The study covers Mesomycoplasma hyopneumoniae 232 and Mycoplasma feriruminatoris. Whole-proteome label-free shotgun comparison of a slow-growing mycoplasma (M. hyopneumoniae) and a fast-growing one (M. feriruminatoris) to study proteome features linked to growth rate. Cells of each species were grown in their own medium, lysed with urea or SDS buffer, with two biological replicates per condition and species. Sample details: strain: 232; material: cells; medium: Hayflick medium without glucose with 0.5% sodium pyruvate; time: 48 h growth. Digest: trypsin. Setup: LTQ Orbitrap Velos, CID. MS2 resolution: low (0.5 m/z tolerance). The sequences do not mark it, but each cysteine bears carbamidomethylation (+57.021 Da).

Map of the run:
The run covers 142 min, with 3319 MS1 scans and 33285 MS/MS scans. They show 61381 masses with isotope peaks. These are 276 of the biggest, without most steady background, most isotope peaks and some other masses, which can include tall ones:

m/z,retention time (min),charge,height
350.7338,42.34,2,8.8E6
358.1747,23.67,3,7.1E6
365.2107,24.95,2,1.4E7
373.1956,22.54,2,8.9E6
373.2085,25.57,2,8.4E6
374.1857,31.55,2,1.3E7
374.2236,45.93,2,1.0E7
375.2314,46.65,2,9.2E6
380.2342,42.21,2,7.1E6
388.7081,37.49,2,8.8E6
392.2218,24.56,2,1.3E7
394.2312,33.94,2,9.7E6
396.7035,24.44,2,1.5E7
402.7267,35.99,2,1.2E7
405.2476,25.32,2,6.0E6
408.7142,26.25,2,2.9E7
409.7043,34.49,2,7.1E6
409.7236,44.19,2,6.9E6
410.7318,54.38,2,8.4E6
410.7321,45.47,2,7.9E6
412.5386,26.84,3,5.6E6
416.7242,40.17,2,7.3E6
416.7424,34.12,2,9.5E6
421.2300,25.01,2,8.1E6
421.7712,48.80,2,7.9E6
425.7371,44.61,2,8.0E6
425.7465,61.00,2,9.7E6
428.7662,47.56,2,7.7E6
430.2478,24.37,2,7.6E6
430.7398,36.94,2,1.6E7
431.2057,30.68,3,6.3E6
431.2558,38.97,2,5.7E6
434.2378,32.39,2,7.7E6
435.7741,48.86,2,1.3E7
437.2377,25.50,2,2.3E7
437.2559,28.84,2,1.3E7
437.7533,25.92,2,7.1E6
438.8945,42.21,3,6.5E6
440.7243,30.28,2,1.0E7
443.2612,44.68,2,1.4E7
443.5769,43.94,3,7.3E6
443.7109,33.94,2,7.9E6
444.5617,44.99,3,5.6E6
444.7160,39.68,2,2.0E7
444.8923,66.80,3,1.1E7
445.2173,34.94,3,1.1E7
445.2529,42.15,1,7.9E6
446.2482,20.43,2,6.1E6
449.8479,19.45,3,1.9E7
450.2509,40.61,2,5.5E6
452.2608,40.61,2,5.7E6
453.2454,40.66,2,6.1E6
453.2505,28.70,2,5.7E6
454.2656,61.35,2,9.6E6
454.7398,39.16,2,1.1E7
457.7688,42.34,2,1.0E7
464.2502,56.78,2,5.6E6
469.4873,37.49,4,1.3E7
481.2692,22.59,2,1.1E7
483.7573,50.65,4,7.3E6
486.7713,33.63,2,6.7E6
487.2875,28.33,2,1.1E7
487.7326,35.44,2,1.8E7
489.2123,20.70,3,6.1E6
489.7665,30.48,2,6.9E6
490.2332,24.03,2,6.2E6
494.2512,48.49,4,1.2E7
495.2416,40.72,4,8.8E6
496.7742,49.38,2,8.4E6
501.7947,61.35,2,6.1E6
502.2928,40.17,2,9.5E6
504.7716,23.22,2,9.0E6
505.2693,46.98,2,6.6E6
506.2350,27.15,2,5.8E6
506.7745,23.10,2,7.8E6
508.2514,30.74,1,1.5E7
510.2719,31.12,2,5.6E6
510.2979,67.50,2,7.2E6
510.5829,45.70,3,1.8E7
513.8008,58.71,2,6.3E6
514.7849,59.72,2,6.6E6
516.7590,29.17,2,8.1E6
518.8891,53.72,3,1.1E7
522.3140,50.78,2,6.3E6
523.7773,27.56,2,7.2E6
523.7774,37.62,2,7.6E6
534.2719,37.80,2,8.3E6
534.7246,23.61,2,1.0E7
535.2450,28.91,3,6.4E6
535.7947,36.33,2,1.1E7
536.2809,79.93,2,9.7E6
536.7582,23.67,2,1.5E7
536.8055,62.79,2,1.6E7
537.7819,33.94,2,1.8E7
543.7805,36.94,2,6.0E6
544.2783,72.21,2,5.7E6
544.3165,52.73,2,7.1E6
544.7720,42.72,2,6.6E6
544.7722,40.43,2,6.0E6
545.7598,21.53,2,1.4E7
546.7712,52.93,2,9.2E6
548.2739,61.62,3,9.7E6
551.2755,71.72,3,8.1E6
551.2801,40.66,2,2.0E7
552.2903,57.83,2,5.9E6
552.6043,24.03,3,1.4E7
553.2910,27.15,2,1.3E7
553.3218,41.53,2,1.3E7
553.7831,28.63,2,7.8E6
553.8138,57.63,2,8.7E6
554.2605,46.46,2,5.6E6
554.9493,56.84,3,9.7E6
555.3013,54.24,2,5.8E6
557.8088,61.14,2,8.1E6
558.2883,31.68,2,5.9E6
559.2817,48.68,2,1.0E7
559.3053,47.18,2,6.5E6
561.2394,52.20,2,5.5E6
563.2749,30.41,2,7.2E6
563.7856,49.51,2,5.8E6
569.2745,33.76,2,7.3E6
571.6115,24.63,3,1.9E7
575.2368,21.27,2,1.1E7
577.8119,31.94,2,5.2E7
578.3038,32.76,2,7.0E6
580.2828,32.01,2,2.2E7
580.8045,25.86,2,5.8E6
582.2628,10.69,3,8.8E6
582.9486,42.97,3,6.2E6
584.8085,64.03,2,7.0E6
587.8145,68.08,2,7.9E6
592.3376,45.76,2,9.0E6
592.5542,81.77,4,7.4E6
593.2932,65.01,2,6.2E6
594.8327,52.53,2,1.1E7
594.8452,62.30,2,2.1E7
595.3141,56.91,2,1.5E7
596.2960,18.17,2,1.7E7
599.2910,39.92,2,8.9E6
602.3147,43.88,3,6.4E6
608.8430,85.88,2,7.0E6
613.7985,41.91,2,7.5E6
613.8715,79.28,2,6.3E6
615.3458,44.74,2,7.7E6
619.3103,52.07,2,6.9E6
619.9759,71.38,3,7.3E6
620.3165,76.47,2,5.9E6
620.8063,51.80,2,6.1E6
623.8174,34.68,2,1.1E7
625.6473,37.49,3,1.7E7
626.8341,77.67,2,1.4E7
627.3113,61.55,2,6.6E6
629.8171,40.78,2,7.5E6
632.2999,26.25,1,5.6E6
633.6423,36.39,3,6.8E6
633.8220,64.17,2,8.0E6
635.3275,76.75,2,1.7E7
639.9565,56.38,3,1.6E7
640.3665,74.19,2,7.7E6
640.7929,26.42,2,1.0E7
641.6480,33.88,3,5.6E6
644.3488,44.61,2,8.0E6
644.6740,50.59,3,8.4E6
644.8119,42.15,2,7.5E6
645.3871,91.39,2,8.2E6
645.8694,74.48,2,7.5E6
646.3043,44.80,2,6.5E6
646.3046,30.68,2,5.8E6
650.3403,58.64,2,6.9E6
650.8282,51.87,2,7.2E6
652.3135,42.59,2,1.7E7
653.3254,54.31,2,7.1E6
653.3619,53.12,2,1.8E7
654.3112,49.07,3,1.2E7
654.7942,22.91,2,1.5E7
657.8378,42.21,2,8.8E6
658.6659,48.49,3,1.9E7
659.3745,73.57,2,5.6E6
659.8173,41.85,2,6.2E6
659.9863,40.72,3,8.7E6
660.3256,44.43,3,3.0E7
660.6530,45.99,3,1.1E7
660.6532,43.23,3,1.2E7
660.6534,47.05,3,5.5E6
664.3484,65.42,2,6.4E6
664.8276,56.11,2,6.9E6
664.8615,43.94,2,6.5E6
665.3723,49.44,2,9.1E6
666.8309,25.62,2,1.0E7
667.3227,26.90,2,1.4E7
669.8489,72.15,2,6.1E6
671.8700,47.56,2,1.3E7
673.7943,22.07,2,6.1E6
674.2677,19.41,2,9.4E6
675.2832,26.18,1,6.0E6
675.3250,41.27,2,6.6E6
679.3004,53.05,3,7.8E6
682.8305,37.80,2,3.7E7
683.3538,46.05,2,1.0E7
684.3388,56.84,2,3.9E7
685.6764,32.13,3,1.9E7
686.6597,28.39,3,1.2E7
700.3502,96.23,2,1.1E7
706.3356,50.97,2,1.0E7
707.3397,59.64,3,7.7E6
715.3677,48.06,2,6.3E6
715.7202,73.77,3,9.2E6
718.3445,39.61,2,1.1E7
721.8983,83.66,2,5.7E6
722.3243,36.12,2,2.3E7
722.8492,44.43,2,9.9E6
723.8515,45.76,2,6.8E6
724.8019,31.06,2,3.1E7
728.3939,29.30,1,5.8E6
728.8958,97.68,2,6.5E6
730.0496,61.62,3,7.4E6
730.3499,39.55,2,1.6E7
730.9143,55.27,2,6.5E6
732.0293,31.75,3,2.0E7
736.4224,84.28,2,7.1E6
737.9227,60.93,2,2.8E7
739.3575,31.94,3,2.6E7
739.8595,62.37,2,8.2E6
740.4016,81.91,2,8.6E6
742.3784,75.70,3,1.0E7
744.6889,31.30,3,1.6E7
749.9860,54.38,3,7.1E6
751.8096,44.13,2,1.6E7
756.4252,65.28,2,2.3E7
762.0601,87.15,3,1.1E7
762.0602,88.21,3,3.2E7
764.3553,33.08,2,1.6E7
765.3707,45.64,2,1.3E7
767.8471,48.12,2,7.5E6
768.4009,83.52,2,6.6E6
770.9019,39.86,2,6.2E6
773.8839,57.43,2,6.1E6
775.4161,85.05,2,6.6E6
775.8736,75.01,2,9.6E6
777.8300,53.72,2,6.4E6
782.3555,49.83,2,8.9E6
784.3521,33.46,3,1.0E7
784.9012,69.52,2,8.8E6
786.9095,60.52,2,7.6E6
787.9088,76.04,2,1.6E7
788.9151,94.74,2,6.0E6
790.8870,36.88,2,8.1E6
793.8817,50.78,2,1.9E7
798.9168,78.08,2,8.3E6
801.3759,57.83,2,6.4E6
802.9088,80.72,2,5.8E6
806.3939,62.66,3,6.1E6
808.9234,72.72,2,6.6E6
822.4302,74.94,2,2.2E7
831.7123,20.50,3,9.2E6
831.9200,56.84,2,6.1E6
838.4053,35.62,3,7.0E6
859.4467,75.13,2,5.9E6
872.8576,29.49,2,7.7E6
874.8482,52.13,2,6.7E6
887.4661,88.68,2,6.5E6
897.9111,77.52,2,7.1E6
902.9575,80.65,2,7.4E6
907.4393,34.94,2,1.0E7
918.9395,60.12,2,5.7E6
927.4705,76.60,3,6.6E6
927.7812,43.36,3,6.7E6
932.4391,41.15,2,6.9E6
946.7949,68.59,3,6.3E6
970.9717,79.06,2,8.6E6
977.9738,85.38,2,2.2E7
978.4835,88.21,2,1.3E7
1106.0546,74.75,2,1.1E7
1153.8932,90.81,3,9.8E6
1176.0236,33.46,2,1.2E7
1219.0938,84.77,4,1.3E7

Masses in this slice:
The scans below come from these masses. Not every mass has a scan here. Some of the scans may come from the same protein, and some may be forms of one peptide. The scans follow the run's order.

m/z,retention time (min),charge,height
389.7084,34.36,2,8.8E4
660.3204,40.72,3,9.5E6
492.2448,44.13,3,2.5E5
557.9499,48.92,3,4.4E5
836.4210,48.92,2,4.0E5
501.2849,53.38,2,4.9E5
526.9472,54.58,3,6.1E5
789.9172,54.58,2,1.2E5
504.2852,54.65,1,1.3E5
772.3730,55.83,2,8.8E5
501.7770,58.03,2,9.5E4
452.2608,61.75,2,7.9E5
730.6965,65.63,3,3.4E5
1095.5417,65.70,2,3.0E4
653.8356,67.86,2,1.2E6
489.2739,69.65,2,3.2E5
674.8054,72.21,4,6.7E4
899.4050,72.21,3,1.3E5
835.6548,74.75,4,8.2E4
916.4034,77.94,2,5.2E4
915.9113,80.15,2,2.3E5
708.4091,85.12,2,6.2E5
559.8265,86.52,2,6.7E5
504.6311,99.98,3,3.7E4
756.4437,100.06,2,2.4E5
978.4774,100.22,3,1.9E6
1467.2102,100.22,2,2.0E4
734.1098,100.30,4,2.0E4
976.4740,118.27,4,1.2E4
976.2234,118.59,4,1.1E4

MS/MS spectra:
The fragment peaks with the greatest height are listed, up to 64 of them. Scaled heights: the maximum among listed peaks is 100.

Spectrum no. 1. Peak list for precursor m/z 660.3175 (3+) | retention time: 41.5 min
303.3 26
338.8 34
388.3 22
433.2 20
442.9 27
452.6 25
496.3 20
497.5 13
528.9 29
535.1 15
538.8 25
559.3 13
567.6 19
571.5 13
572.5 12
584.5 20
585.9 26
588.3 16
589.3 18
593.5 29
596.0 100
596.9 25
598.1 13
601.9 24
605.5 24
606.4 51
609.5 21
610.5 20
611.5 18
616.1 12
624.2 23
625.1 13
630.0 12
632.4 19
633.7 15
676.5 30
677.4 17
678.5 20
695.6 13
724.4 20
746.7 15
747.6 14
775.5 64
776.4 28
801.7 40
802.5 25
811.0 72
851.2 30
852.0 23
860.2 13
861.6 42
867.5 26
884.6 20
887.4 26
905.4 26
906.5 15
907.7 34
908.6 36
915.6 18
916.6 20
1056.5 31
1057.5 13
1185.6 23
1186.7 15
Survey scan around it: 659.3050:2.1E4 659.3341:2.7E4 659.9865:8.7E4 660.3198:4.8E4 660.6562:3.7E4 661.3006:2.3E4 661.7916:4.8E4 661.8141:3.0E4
Suggested sequence: QQTQHAVEGDCDIHVLK isolated at M+1 [40%]; or Q[Deamidated]QTQHAVEGDCDIHVLK [30%]; or QQ[Deamidated]TQHAVEGDCDIHVLK [15%]; or other [15%]
Identified fragments (best match):
442.9: y7++
496.3: y4
528.9: y9++
593.5: y10++
609.5: y5
676.5: b12-H2O++ or b6-H2O
678.5: y12++
724.4: y6
746.7: y13++
811.0: y14++
851.2: b15-H2O++
860.2: b15++
861.6: y15++
884.6: y7
916.6: b16++ or y16-H2O++
1056.5: y9
1057.5: y9 iso1
1185.6: y10
1186.7: y10 iso1

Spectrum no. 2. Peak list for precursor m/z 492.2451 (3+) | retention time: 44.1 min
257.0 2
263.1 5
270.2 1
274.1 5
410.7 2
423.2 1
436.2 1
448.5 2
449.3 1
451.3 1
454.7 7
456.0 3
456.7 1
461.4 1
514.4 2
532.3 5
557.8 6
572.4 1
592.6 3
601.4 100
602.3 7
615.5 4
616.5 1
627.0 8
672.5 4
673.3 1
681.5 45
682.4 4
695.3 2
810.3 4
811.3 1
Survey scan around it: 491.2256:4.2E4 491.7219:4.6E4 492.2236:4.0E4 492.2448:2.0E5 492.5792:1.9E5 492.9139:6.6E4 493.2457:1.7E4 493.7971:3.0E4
Suggested sequence: ICSSRPEWNVAR [99%]
Identified fragments:
274.1: b2
454.7: y11+++
557.8: y9++
601.4: y10++
615.5: b10++
681.5: y11++

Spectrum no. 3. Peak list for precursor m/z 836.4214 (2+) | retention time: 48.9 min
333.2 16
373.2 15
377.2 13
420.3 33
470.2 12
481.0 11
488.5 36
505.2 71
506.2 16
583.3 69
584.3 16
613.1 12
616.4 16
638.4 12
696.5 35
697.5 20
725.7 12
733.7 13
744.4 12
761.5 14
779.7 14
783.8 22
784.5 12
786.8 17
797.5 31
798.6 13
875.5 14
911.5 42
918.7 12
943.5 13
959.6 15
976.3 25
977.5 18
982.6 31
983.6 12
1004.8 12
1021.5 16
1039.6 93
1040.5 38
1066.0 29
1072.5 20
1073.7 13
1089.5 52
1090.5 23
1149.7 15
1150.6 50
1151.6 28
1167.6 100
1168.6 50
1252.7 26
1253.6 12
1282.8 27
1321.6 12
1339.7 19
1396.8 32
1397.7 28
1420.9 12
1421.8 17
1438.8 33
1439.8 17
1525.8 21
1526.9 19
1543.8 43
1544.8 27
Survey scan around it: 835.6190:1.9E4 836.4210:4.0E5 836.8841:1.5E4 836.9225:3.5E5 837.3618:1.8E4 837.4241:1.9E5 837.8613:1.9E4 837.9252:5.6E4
Suggested sequence: KFNDQGANTLYSVSK [99%]
Identified fragments:
333.2: y3
373.2: b3-NH3
420.3: y4
505.2: b4
506.2: b4 iso1
583.3: y5
584.3: y5 iso1
616.4: b5-NH3
696.5: y6
697.5: y6 iso1
744.4: b7-NH3
761.5: b7
797.5: y7
798.6: y7 iso1
875.5: b8
911.5: y8
959.6: b9-NH3
982.6: y9
983.6: y9 iso1
1021.5: y10-H2O
1039.6: y10
1040.5: y10 iso1
1072.5: b10-NH3
1073.7: b10-NH3 iso1
1089.5: b10
1090.5: b10 iso1
1150.6: y11-NH3
1151.6: y11-NH3 iso1
1167.6: y11
1168.6: y11 iso1
1252.7: b11
1253.6: b11 iso1
1282.8: y12
1321.6: b12-H2O
1339.7: b12
1396.8: y13
1397.7: y13 iso1
1421.8: b13-NH3
1438.8: b13
1439.8: b13 iso1
1525.8: b14
1526.9: b14 iso1
1543.8: y14
1544.8: y14 iso1

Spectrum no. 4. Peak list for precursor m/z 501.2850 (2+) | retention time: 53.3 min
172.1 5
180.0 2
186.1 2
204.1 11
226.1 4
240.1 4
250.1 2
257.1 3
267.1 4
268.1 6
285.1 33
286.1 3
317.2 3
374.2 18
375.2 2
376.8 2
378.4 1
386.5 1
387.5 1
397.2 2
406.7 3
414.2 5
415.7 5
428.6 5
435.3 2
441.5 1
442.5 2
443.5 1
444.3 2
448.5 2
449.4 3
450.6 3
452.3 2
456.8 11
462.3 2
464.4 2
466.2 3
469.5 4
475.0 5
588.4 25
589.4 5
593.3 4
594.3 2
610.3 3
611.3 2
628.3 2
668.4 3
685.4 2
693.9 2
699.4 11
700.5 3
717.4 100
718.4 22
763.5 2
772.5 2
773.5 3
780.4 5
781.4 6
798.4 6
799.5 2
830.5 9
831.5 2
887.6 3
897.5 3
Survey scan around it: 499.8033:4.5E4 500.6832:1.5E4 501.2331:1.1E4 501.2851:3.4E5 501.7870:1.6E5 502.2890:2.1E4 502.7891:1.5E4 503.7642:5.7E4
Suggested sequence: NGIETIGIGK [99%]
Identified fragments:
172.1: b2
204.1: y2
257.1: a3
267.1: b3-H2O
268.1: b3-NH3
285.1: b3
317.2: y3
374.2: y4
375.2: y4 iso1
397.2: b4-NH3
414.2: b4
415.7: y8++
444.3: y9++
588.4: y6
589.4: y6 iso1
610.3: b6-H2O
628.3: b6
668.4: b7-NH3
685.4: b7
699.4: y7-H2O
700.5: y7-H2O iso1
717.4: y7
718.4: y7 iso1
780.4: b8-H2O
781.4: b8-NH3
798.4: b8
799.5: b8 iso1
830.5: y8
831.5: y8 iso1
887.6: y9

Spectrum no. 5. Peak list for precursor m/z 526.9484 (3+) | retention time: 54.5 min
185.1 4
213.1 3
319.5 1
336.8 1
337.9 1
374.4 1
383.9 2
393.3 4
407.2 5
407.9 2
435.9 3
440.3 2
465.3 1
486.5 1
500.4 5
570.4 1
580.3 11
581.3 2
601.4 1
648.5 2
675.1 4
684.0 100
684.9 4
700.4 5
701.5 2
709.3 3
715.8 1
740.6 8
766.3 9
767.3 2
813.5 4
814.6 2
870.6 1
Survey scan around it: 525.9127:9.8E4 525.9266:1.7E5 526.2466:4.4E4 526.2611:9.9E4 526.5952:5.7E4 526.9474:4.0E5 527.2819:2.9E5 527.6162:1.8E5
Suggested sequence: VIARPYIGEDGNFK [99%]
Identified fragments:
185.1: a2
213.1: b2
407.2: b7++
435.9: b8++
465.3: y4
500.4: b9++
580.3: y5
581.3: y5 iso1
648.5: y11++
684.0: y12++
700.4: b6
701.5: b6 iso1
709.3: y6
740.6: y13++
766.3: y7
767.3: y7 iso1
813.5: b7
814.6: b7 iso1

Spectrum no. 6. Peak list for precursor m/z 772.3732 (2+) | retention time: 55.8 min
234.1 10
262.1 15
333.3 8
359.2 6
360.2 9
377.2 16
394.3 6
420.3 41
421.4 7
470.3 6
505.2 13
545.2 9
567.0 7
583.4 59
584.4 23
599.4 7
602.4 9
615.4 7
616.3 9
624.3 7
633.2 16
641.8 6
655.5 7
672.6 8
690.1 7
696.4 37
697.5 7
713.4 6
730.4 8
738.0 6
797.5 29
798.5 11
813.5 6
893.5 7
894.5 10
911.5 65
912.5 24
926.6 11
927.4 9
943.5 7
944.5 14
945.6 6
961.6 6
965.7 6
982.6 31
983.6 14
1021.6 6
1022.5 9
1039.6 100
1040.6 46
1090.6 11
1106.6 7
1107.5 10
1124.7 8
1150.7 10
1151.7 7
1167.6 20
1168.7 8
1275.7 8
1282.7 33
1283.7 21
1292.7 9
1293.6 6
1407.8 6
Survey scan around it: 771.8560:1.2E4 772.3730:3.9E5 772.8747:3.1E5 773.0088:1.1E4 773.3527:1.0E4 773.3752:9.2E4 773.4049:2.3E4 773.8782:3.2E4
Compared with scan 3, this peptide measures about 128.10 Da lighter. Shared peaks include scan 3's y5, y6, y7, y8, y9, y10, y11 and y12. Shifted by that mass: scan 3's b4 to 377.2 (b3 here), b7 to 633.2 (b6 here), b10 to 961.6 (b9 here), b11 to 1124.7 (b10 here).
Suggested sequence: FNDQGANTLYSVSK [99%]
Identified fragments:
234.1: y2 or a2
262.1: b2
333.3: y3
359.2: b3-H2O
360.2: b3-NH3
377.2: b3
420.3: y4
421.4: y4 iso1
505.2: b4
545.2: b5-NH3
583.4: y5
615.4: b6-H2O
616.3: b6-NH3
633.2: b6
641.8: y12++
696.4: y6
697.5: y6 iso1
730.4: b7-NH3
797.5: y7
798.5: y7 iso1
893.5: y8-H2O
894.5: y8-NH3
911.5: y8
912.5: y8 iso1
943.5: b9-H2O
944.5: b9-NH3
945.6: b9-NH3 iso1
961.6: b9
965.7: y9-NH3
982.6: y9
983.6: y9 iso1
1021.6: y10-H2O
1022.5: y10-NH3
1039.6: y10
1040.6: y10 iso1
1106.6: b10-H2O
1107.5: b10-NH3
1124.7: b10
1150.7: y11-NH3
1151.7: y11-NH3 iso1
1167.6: y11
1168.7: y11 iso1
1282.7: y12
1283.7: y12 iso1
1292.7: b12-H2O

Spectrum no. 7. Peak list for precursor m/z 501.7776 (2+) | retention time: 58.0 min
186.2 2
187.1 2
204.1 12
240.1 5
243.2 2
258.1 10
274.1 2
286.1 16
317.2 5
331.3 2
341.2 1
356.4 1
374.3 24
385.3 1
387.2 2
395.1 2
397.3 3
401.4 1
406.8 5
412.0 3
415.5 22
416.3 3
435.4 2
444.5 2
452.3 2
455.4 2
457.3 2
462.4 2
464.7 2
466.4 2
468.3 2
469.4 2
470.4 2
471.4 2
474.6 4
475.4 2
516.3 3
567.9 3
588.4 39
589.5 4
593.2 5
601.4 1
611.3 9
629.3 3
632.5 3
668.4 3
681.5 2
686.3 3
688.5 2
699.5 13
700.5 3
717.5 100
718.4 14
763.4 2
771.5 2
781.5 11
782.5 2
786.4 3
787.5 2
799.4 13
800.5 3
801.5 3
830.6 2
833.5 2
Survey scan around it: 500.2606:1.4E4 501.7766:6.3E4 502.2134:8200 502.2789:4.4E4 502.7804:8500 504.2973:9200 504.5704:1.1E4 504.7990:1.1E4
Against scan 4, this peptide measures about 0.99 Da heavier. Recurring here: scan 4's y2, y3, y4, y6, y7 and y8.
Suggested sequence: N[Deamidated]GIETIGIGK [98%]
Identified fragments:
204.1: y2
258.1: a3
286.1: b3
317.2: y3
374.3: y4
397.3: b4-H2O
516.3: b5
588.4: y6
589.5: y6 iso1
611.3: b6-H2O
629.3: b6
668.4: b7-H2O
686.3: b7
699.5: y7-H2O
700.5: y7-H2O iso1
717.5: y7
718.4: y7 iso1
781.5: b8-H2O
799.4: b8
800.5: b8 iso1
830.6: y8

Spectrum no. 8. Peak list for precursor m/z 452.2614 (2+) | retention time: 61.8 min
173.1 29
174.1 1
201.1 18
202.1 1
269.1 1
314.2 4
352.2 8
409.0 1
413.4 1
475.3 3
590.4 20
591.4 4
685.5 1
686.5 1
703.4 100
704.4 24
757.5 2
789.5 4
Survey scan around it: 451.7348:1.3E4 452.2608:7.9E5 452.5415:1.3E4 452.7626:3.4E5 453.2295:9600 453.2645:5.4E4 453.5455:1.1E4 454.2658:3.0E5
Suggested sequence: SILDSLQK [99%]
Identified fragments:
173.1: a2
201.1: b2
314.2: b3
352.2: y6++
475.3: y4
590.4: y5
591.4: y5 iso1
703.4: y6
704.4: y6 iso1
757.5: b7

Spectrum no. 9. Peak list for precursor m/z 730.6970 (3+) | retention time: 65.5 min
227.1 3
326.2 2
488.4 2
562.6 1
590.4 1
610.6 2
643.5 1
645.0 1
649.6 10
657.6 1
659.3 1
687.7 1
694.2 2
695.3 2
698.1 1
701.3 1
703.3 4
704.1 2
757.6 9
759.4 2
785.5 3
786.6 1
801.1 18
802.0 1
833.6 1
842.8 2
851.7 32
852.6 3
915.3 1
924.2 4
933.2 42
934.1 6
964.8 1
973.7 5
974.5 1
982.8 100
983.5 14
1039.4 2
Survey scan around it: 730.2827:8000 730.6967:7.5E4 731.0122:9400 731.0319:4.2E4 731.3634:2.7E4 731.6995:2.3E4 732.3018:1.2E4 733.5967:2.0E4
Suggested sequence: IIVYTSPDSTLQICGHEEK [90%]
Identified fragments:
227.1: b2
649.6: y17-H2O+++ or a6
757.6: y13++
801.1: y14++
851.7: y15++
933.2: y16++
973.7: y17-H2O++
982.8: y17++
983.5: y8-NH3
1039.4: y18++

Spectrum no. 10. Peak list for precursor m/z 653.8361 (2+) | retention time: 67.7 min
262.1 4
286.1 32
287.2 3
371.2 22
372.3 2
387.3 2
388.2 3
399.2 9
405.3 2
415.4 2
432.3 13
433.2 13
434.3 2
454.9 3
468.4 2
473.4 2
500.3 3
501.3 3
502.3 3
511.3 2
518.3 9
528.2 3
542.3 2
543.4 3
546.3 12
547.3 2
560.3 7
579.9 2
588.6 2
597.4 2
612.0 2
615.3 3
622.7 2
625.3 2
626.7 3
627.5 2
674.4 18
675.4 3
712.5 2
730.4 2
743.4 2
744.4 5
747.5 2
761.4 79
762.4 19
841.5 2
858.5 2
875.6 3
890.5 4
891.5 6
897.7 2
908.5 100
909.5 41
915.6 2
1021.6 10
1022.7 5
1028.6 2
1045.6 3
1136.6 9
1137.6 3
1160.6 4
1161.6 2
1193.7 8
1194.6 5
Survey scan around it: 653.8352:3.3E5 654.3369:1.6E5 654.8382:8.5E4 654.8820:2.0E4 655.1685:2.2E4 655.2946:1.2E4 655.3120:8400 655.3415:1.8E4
Suggested sequence: IGDIFSNQGLDK [99%]
Identified fragments:
262.1: y2
286.1: b3
371.2: a4
399.2: b4
432.3: y4
454.9: y8++
518.3: a5
543.4: y5-NH3
546.3: b5
547.3: b5 iso1
560.3: y5
615.3: b6-H2O
674.4: y6
675.4: y6 iso1
730.4: b7-NH3
743.4: y7-H2O
744.4: y7-NH3
761.4: y7
762.4: y7 iso1
875.6: b8
890.5: y8-H2O
891.5: y8-NH3
908.5: y8
909.5: y8 iso1
1021.6: y9
1022.7: y9 iso1
1028.6: b10-NH3
1045.6: b10
1136.6: y10
1137.6: y10 iso1
1160.6: b11
1161.6: b11 iso1
1193.7: y11
1194.6: y11 iso1

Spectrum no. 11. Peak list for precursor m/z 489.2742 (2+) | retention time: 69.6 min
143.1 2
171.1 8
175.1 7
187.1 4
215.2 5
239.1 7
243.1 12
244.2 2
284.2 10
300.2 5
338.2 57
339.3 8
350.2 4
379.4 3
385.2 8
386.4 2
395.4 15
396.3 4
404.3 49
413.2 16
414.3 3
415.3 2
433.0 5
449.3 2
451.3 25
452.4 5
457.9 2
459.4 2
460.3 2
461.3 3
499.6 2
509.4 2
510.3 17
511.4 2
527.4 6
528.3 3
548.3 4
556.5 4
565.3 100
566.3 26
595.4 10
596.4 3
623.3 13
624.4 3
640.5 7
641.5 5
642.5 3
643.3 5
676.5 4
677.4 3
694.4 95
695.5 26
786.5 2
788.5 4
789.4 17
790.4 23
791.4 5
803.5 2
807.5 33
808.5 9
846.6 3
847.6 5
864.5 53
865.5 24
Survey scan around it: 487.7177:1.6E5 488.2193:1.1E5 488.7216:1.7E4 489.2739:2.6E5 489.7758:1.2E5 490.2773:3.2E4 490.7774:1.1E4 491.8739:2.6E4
Suggested sequence: LGLENLYR [99%]
Identified fragments:
143.1: a2
171.1: b2
175.1: y1
284.2: b3
338.2: y2
385.2: a4
404.3: y6++
413.2: b4
414.3: b4 iso1
451.3: y3
452.4: y3 iso1
510.3: b5-NH3
511.4: b5-NH3 iso1
527.4: b5
528.3: b5 iso1
548.3: y4-NH3
565.3: y4
566.3: y4 iso1
623.3: b6-NH3
624.4: b6-NH3 iso1
640.5: b6
694.4: y5
695.5: y5 iso1
789.4: y6-H2O
790.4: y6-NH3
791.4: y6-NH3 iso1
803.5: b7
807.5: y6
808.5: y6 iso1
864.5: y7
865.5: y7 iso1

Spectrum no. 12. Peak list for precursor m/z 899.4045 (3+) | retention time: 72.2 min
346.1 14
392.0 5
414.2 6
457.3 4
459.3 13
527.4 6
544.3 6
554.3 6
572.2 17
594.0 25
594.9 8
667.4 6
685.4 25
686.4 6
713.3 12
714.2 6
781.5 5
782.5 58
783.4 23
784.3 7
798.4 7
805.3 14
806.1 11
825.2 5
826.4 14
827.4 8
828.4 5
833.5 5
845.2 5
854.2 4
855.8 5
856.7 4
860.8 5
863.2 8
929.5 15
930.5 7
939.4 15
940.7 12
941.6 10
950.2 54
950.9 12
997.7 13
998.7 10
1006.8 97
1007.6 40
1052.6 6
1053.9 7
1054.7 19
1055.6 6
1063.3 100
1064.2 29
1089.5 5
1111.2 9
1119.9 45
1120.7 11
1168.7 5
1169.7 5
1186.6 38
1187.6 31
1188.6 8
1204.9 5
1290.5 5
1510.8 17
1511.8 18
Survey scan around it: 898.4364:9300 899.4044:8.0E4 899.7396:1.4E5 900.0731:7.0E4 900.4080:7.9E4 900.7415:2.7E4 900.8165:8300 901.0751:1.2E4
Suggested sequence: DDDLLIISSDHGNDPCFPGTNHTR [99%]
Identified fragments:
346.1: b3
392.0: y7++
459.3: b4
527.4: y4
554.3: b5-H2O
572.2: b5
594.0: y10++
685.4: y6 or b6
782.5: y7
783.4: y7 iso1
798.4: b7
805.3: y14++
929.5: y8
930.5: y8 iso1
950.2: y17++
997.7: b18-H2O++ or y18-H2O++
1006.8: y18++ or b18++
1063.3: y19++
1089.5: y9
1119.9: y20++
1186.6: y10
1187.6: y10 iso1
1510.8: b14
1511.8: b14 iso1

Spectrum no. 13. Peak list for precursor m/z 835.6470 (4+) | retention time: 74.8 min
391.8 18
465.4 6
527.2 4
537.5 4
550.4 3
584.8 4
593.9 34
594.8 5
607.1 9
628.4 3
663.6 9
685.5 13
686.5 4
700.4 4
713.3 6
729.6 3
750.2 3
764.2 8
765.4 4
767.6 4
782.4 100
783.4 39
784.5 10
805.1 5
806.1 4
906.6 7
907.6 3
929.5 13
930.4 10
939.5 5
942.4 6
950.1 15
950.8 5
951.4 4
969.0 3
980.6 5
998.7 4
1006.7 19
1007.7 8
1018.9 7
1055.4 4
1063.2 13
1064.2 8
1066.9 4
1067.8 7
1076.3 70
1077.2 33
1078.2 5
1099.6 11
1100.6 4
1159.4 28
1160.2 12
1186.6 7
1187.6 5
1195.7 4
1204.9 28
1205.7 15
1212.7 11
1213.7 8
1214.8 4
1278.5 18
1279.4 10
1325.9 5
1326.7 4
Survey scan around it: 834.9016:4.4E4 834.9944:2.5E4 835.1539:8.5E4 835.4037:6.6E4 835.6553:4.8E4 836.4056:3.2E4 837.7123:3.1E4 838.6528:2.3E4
Suggested sequence: LTN[Deamidated]ALKDDDLLIISSDHGNDPCFPGTNHTR isolated at M+2 [45%]; or LTNALKDDDLLIISSDHGN[Deamidated]DPCFPGTNHTR isolated at M+2 [35%]; or LTNALKDDDLLIISSDHGNDPCFPGTNHTR isolated at M+3 [10%]
Identified fragments (best match):
391.8: y7++
465.4: y8++
527.2: y4
593.9: y10++
628.4: y5
685.5: y6
686.5: y6 iso1
782.4: y7
783.4: y7 iso1
906.6: y16++
929.5: y8
950.1: y17++
1006.7: y18++
1063.2: y19++
1076.3: b20++
1186.6: y10
1187.6: y10 iso1
1195.7: b11-H2O
1204.9: b22++
1278.5: b23++

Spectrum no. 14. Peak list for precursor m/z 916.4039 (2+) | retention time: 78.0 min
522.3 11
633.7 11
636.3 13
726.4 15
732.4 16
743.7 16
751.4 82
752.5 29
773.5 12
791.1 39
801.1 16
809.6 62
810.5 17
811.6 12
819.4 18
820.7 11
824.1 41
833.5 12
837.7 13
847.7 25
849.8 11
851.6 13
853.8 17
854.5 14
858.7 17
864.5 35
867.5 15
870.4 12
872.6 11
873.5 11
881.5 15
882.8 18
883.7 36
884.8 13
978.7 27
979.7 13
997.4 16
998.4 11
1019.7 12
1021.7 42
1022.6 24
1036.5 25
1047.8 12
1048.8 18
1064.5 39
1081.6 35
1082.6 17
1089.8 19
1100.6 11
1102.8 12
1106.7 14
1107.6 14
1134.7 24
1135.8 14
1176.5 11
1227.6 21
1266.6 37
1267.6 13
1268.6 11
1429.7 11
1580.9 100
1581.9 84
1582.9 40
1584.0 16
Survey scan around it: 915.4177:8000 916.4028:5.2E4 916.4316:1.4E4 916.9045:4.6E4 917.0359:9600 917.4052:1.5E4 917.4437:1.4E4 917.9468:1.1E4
Suggested sequence: DVMGYCQNLN[Deamidated]NFDIK [85%]; or DVMGYCQNLNN[Deamidated]FDIK [10%]
Identified fragments (best match):
522.3: y4
636.3: y5
726.4: b6
751.4: y6
752.5: y6 iso1
809.6: y13++
854.5: b7
864.5: y7
978.7: y8
979.7: y8 iso1
1064.5: b9-NH3
1081.6: b9
1082.6: b9 iso1
1106.7: y9
1266.6: y10
1267.6: y10 iso1
1429.7: y11

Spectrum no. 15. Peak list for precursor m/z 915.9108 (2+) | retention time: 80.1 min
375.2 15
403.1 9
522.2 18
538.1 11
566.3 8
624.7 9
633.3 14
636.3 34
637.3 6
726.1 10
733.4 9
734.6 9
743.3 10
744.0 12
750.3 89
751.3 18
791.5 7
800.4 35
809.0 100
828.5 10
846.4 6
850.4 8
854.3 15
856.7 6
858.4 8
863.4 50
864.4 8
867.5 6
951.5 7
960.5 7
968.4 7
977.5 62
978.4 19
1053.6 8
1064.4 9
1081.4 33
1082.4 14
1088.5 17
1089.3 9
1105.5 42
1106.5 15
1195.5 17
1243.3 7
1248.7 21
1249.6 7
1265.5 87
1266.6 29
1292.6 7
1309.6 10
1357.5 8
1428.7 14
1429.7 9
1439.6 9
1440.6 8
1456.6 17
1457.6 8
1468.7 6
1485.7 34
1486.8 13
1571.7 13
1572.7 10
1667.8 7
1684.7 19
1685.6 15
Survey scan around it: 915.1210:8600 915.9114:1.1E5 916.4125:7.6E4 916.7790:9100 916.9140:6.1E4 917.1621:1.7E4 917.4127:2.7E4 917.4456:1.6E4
Compared with scan 14, the neutral mass is about 0.99 Da lighter. The peaks in common include scan 14's b6, b7, b9, y4 and y5.
Suggested sequence: DVMGYCQNLNNFDIK [99%]
Identified fragments:
375.2: y3
403.1: b4
522.2: y4
538.1: a5
566.3: b5
633.3: y10++
636.3: y5
637.3: y5 iso1
726.1: b6
733.4: y6-NH3
743.3: y12++
750.3: y6
751.3: y6 iso1
809.0: y13++
846.4: y7-NH3
854.3: b7
858.4: y14++
863.4: y7
864.4: y7 iso1
951.5: b8-NH3
960.5: y8-NH3
968.4: b8
977.5: y8
978.4: y8 iso1
1064.4: b9-NH3
1081.4: b9
1082.4: b9 iso1
1088.5: y9-NH3
1089.3: y9-NH3 iso1
1105.5: y9
1106.5: y9 iso1
1195.5: b10
1265.5: y10
1266.6: y10 iso1
1292.6: b11-NH3
1309.6: b11
1428.7: y11
1429.7: y11 iso1
1439.6: b12-NH3
1440.6: b12-NH3 iso1
1456.6: b12
1457.6: b12 iso1
1468.7: y12-NH3
1485.7: y12
1486.8: y12 iso1
1571.7: b13
1572.7: b13 iso1
1667.8: b14-NH3
1684.7: b14
1685.6: b14 iso1

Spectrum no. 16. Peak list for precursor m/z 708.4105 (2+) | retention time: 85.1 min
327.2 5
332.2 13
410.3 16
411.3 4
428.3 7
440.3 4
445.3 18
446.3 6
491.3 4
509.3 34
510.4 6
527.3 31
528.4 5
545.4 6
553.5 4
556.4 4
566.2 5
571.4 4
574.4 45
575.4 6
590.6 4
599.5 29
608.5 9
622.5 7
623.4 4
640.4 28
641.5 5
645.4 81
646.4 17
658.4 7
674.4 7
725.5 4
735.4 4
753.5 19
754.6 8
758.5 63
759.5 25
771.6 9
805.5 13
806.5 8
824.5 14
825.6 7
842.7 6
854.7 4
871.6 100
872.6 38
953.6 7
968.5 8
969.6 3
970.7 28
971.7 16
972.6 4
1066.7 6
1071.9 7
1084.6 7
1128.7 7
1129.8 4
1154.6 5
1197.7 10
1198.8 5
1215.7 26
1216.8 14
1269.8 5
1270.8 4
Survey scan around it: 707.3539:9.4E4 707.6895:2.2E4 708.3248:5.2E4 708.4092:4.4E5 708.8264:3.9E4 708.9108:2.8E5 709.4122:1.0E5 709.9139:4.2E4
Suggested sequence: SISGTVILAELGQK [99%]
Identified fragments:
327.2: b4-H2O
332.2: y3
445.3: y4
446.3: b5
527.3: b6-H2O
545.4: b6
556.4: y5-H2O
574.4: y5
575.4: y5 iso1
599.5: y12-H2O++
608.5: y12++
640.4: b7-H2O
641.5: b7-H2O iso1
645.4: y6
646.4: y6 iso1
658.4: b7
753.5: b8-H2O
754.6: b8-H2O iso1
758.5: y7
759.5: y7 iso1
771.6: b8
824.5: b9-H2O
825.6: b9-H2O iso1
842.7: b9
871.6: y8
872.6: y8 iso1
970.7: y9
1066.7: b11-H2O
1084.6: b11
1128.7: y11
1129.8: y11 iso1
1197.7: y12-H2O
1215.7: y12
1216.8: y12 iso1
1269.8: b13
1270.8: b13 iso1

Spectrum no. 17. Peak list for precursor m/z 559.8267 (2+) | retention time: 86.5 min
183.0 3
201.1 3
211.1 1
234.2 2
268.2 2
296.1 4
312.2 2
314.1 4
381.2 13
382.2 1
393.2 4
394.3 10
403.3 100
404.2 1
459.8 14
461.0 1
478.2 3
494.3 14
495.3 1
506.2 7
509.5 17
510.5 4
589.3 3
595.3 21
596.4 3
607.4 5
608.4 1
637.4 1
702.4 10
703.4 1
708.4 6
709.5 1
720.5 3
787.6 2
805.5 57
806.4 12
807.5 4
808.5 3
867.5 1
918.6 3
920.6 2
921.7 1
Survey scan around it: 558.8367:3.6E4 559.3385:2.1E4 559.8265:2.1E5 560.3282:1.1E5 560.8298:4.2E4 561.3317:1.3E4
Suggested sequence: EALPLTIFSK [99%]
Identified fragments:
183.0: b2-H2O
201.1: b2
234.2: y2
296.1: b3-H2O
314.1: b3
381.2: y3
382.2: y3 iso1
393.2: b4-H2O
394.3: y7-H2O++
403.3: y7++
459.8: y8++
494.3: y4
495.3: y4 iso1
506.2: b5-H2O
595.3: y5
596.4: y5 iso1
607.4: b6-H2O
708.4: y6
709.5: y6 iso1
720.5: b7-H2O
787.6: y7-H2O
805.5: y7
806.4: y7 iso1
867.5: b8-H2O
918.6: y8

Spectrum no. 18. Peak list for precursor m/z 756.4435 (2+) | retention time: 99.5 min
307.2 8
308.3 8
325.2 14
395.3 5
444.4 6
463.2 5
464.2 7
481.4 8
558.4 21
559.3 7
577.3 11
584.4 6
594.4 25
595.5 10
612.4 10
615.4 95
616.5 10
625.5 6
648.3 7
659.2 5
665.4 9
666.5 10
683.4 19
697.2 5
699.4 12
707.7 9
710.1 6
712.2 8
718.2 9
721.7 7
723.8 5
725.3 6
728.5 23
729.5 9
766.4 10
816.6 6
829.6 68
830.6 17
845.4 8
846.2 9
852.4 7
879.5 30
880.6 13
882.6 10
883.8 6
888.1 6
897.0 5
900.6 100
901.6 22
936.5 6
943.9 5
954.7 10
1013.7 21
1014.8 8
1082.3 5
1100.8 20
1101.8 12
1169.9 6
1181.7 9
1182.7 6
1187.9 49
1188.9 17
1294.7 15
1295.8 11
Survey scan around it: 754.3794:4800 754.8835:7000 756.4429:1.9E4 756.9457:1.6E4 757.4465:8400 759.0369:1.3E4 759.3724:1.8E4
Suggested sequence: NPISSLATIGNLIAK [99%]
Identified fragments:
307.2: b3-H2O
308.3: b3-NH3
325.2: b3
395.3: b4-NH3
444.4: y4
481.4: b5-H2O
558.4: y5
559.3: y5 iso1
584.4: a6
594.4: b6-H2O
595.5: b6-H2O iso1
612.4: b6
615.4: y6
616.5: y6 iso1
665.4: b7-H2O
683.4: b7
699.4: y14++
728.5: y7
729.5: y7 iso1
766.4: b8-H2O
829.6: y8
830.6: y8 iso1
879.5: b9-H2O
880.6: b9-H2O iso1
882.6: y9-H2O
883.8: y9-H2O iso1
900.6: y9
901.6: y9 iso1
936.5: b10-H2O
954.7: b10
1013.7: y10
1014.8: y10 iso1
1100.8: y11
1101.8: y11 iso1
1169.9: y12-H2O
1181.7: b12
1182.7: b12 iso1
1187.9: y12
1188.9: y12 iso1
1294.7: b13
1295.8: b13 iso1

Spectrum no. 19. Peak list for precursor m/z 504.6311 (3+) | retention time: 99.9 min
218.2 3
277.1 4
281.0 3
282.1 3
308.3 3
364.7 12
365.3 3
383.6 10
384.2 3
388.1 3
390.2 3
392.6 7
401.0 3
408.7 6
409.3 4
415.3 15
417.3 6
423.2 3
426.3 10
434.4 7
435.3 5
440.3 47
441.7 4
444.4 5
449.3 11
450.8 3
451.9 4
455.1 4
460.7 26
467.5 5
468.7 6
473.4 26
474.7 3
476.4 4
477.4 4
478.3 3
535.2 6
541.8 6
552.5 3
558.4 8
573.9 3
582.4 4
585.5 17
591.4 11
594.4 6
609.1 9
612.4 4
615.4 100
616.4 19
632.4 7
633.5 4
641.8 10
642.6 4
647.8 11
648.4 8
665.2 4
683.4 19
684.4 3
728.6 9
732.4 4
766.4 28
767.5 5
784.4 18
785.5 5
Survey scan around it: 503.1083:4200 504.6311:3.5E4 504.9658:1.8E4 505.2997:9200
Same neutral mass as scan 18, in a different charge state and at about the same time. The peaks in common include that scan's b6, y5, y6 and y7.
Suggested sequence: NPISSLATIGNLIAK [99%]
Identified fragments:
218.2: y2
364.7: y7++
415.3: y8++
426.3: y4-H2O
440.3: b9-H2O++
449.3: b9++
450.8: y9++
558.4: y5
585.5: y12-H2O++
591.4: b12++
612.4: b6
615.4: y6
616.4: y6 iso1
647.8: b13++
683.4: b7 or b14++
728.6: y7
766.4: b8-H2O
767.5: b8-H2O iso1
784.4: b8
785.5: b8 iso1

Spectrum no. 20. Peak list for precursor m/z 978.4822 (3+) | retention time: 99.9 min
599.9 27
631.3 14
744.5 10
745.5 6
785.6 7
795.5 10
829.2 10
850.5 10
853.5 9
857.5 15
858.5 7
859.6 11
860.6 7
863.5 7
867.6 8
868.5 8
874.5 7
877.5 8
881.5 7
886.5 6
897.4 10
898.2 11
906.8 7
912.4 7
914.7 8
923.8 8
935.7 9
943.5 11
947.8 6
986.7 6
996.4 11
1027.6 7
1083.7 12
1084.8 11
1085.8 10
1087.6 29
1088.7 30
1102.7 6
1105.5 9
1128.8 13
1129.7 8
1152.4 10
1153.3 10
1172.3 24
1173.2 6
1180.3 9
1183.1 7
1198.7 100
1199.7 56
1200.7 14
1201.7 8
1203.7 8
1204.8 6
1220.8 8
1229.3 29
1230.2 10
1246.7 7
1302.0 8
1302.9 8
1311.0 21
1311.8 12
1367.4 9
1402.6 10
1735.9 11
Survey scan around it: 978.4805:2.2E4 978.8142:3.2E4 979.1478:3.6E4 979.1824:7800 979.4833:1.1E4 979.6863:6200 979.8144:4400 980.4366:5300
Suggested sequence: MGIETVKPSPNFDDGFPDELINELQK [90%]
Identified fragments:
599.9: y10++
631.3: b6 or y5
744.5: y6
857.5: y7
858.5: y7 iso1
859.6: b16-H2O++
881.5: y15-H2O++
943.5: b9
947.8: y16++
986.7: y8
996.4: y17++
1152.4: y20++ or b21++
1198.7: y10
1199.7: y10 iso1
1402.6: y12
1735.9: b16

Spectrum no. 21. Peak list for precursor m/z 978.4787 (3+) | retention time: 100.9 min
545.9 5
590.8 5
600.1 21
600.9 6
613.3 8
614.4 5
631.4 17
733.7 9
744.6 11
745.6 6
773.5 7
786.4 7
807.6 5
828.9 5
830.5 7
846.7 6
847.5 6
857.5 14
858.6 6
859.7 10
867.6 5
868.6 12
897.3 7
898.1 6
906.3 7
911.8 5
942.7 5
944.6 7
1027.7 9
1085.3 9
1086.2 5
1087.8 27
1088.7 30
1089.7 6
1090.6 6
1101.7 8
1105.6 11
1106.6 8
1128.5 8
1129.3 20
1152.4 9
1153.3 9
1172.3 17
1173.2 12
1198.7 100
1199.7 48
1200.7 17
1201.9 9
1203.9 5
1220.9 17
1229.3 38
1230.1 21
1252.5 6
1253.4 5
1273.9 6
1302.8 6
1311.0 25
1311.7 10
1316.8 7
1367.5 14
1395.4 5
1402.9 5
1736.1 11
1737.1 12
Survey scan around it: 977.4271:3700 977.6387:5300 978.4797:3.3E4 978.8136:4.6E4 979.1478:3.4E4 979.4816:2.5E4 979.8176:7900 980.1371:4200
Same precursor as scan 20. Shared peaks include that scan's y6, y7, y10, y10++ and y12.
Suggested sequence: MGIETVKPSPNFDDGFPDELINELQK [90%]
Identified fragments:
600.1: y10++
613.3: b6-H2O or y5-H2O
631.4: y5 or b6
744.6: y6
745.6: y6 iso1
857.5: y7
858.6: y7 iso1
859.7: b16-H2O++
868.6: b16++
1101.7: y9
1152.4: y20++ or b21++
1198.7: y10
1199.7: y10 iso1
1273.9: b23++
1316.8: y23++
1402.9: y12

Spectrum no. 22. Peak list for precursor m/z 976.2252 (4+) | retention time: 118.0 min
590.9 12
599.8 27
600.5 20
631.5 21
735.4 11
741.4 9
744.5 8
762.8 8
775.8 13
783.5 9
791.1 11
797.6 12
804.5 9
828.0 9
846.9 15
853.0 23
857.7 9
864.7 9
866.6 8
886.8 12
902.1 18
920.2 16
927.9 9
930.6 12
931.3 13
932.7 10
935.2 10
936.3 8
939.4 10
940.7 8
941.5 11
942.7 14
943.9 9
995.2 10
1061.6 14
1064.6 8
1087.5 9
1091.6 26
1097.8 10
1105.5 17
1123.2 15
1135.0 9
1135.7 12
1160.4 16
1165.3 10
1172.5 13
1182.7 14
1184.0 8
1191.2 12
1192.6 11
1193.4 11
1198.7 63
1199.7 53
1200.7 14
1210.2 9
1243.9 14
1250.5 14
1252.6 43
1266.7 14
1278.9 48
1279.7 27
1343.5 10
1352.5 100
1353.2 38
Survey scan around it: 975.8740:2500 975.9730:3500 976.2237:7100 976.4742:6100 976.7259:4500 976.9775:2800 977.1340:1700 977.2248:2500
Suggested sequence: DTLAGHLEMMGIETVKPSPNFDDGFPDELINELQK isolated at M+1 [80%]; or DTLAGHLEMMGIETVKPSPN[Deamidated]FDDGFPDELINELQK [5%]; or other [15%]
Identified fragments (best match):
631.5: y5
744.5: y6
857.7: y7
1061.6: b20++
1135.0: b21++
1192.6: b22++ or y21-H2O++
1198.7: y10
1199.7: y10 iso1
1278.9: b24++
1352.5: b25++

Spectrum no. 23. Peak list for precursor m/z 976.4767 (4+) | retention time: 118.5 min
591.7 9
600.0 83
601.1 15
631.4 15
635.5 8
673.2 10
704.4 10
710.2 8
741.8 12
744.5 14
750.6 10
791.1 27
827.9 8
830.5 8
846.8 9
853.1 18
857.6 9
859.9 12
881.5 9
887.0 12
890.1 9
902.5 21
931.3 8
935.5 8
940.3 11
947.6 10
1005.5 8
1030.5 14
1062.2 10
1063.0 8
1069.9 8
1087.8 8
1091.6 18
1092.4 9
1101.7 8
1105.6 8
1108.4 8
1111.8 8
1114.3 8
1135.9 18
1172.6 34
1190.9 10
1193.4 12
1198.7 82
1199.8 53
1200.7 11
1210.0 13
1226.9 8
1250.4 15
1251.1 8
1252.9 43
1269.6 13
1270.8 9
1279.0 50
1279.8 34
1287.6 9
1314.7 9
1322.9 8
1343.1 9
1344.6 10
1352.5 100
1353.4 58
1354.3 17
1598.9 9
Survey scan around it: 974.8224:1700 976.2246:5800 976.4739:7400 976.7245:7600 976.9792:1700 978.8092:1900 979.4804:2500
Suggested sequence: DTLAGHLEMMGIETVKPSPNFDDGFPDELINELQK isolated at M+2 [50%]; or DTLAGHLEMMGIETVKPSPN[Deamidated]FDDGFPDELINELQK isolated at M+1 [35%]
Identified fragments (best match):
600.0: y10++
631.4: y5
635.5: b12++
744.5: y6
750.6: b14++
853.1: b24+++
857.6: y7
1101.7: y9
1198.7: y10
1199.8: y10 iso1
1210.0: b33+++
1250.4: b23++
1269.6: b12
1279.0: b24++
1343.1: b25-H2O++
1352.5: b25++
1598.9: b15

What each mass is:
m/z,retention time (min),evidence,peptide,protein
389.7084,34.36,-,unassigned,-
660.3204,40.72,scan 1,QQTQHAVEGDCDIHVLK isolated at M+1 (modification uncertain),-
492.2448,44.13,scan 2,ICSSRPEWNVAR,DeoB
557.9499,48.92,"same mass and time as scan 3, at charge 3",KFNDQGANTLYSVSK,DeoB
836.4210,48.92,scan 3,KFNDQGANTLYSVSK,DeoB
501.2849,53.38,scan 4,NGIETIGIGK,DeoB
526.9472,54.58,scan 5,VIARPYIGEDGNFK,DeoB (or a close relative)
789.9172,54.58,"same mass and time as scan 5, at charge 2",VIARPYIGEDGNFK,DeoB (or a close relative)
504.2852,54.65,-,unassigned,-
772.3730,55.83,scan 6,FNDQGANTLYSVSK,DeoB
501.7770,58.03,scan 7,N[Deamidated]GIETIGIGK,DeoB
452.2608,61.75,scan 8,SILDSLQK,DeoB
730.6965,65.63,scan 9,IIVYTSPDSTLQICGHEEK,DeoB
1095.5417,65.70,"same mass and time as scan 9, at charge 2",IIVYTSPDSTLQICGHEEK,DeoB
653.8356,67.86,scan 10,IGDIFSNQGLDK,DeoB
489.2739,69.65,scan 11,LGLENLYR,DeoB
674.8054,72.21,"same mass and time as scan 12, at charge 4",DDDLLIISSDHGNDPCFPGTNHTR,DeoB
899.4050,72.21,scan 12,DDDLLIISSDHGNDPCFPGTNHTR,DeoB
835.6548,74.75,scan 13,LTN[Deamidated]ALKDDDLLIISSDHGNDPCFPGTNHTR isolated at M+2 (uncertain),DeoB
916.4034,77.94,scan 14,DVMGYCQNLN[Deamidated]NFDIK (site uncertain),DeoB
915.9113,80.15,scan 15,DVMGYCQNLNNFDIK,DeoB
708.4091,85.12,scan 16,SISGTVILAELGQK,DeoB
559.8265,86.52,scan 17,EALPLTIFSK,DeoB
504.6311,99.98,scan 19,NPISSLATIGNLIAK,DeoB
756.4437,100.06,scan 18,NPISSLATIGNLIAK,DeoB
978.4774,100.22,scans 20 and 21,MGIETVKPSPNFDDGFPDELINELQK,DeoB
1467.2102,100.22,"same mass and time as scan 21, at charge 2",MGIETVKPSPNFDDGFPDELINELQK,DeoB
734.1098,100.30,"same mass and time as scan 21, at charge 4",MGIETVKPSPNFDDGFPDELINELQK,DeoB
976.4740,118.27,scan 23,DTLAGHLEMMGIETVKPSPNFDDGFPDELINELQK isolated at M+2 (uncertain),DeoB
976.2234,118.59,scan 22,DTLAGHLEMMGIETVKPSPNFDDGFPDELINELQK isolated at M+1 (uncertain),DeoB

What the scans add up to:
- Scans 2, 3, 4, 5, 6, 7, 8, 9, 10, 11, 12, 13, 14, 15, 16, 17, 18, 19, 20, 21, 22 and 23: 17 peptides of Phosphopentomutase (DeoB, Q601I1, Mesomycoplasma hyopneumoniae). These scans cover residues 72-86, 131-165, 177-190, 197-223, 231-256, 271-300, 343-357, 361-400 and 411-425 of its 443 residues. 1 of the peptides could also come from a close relative.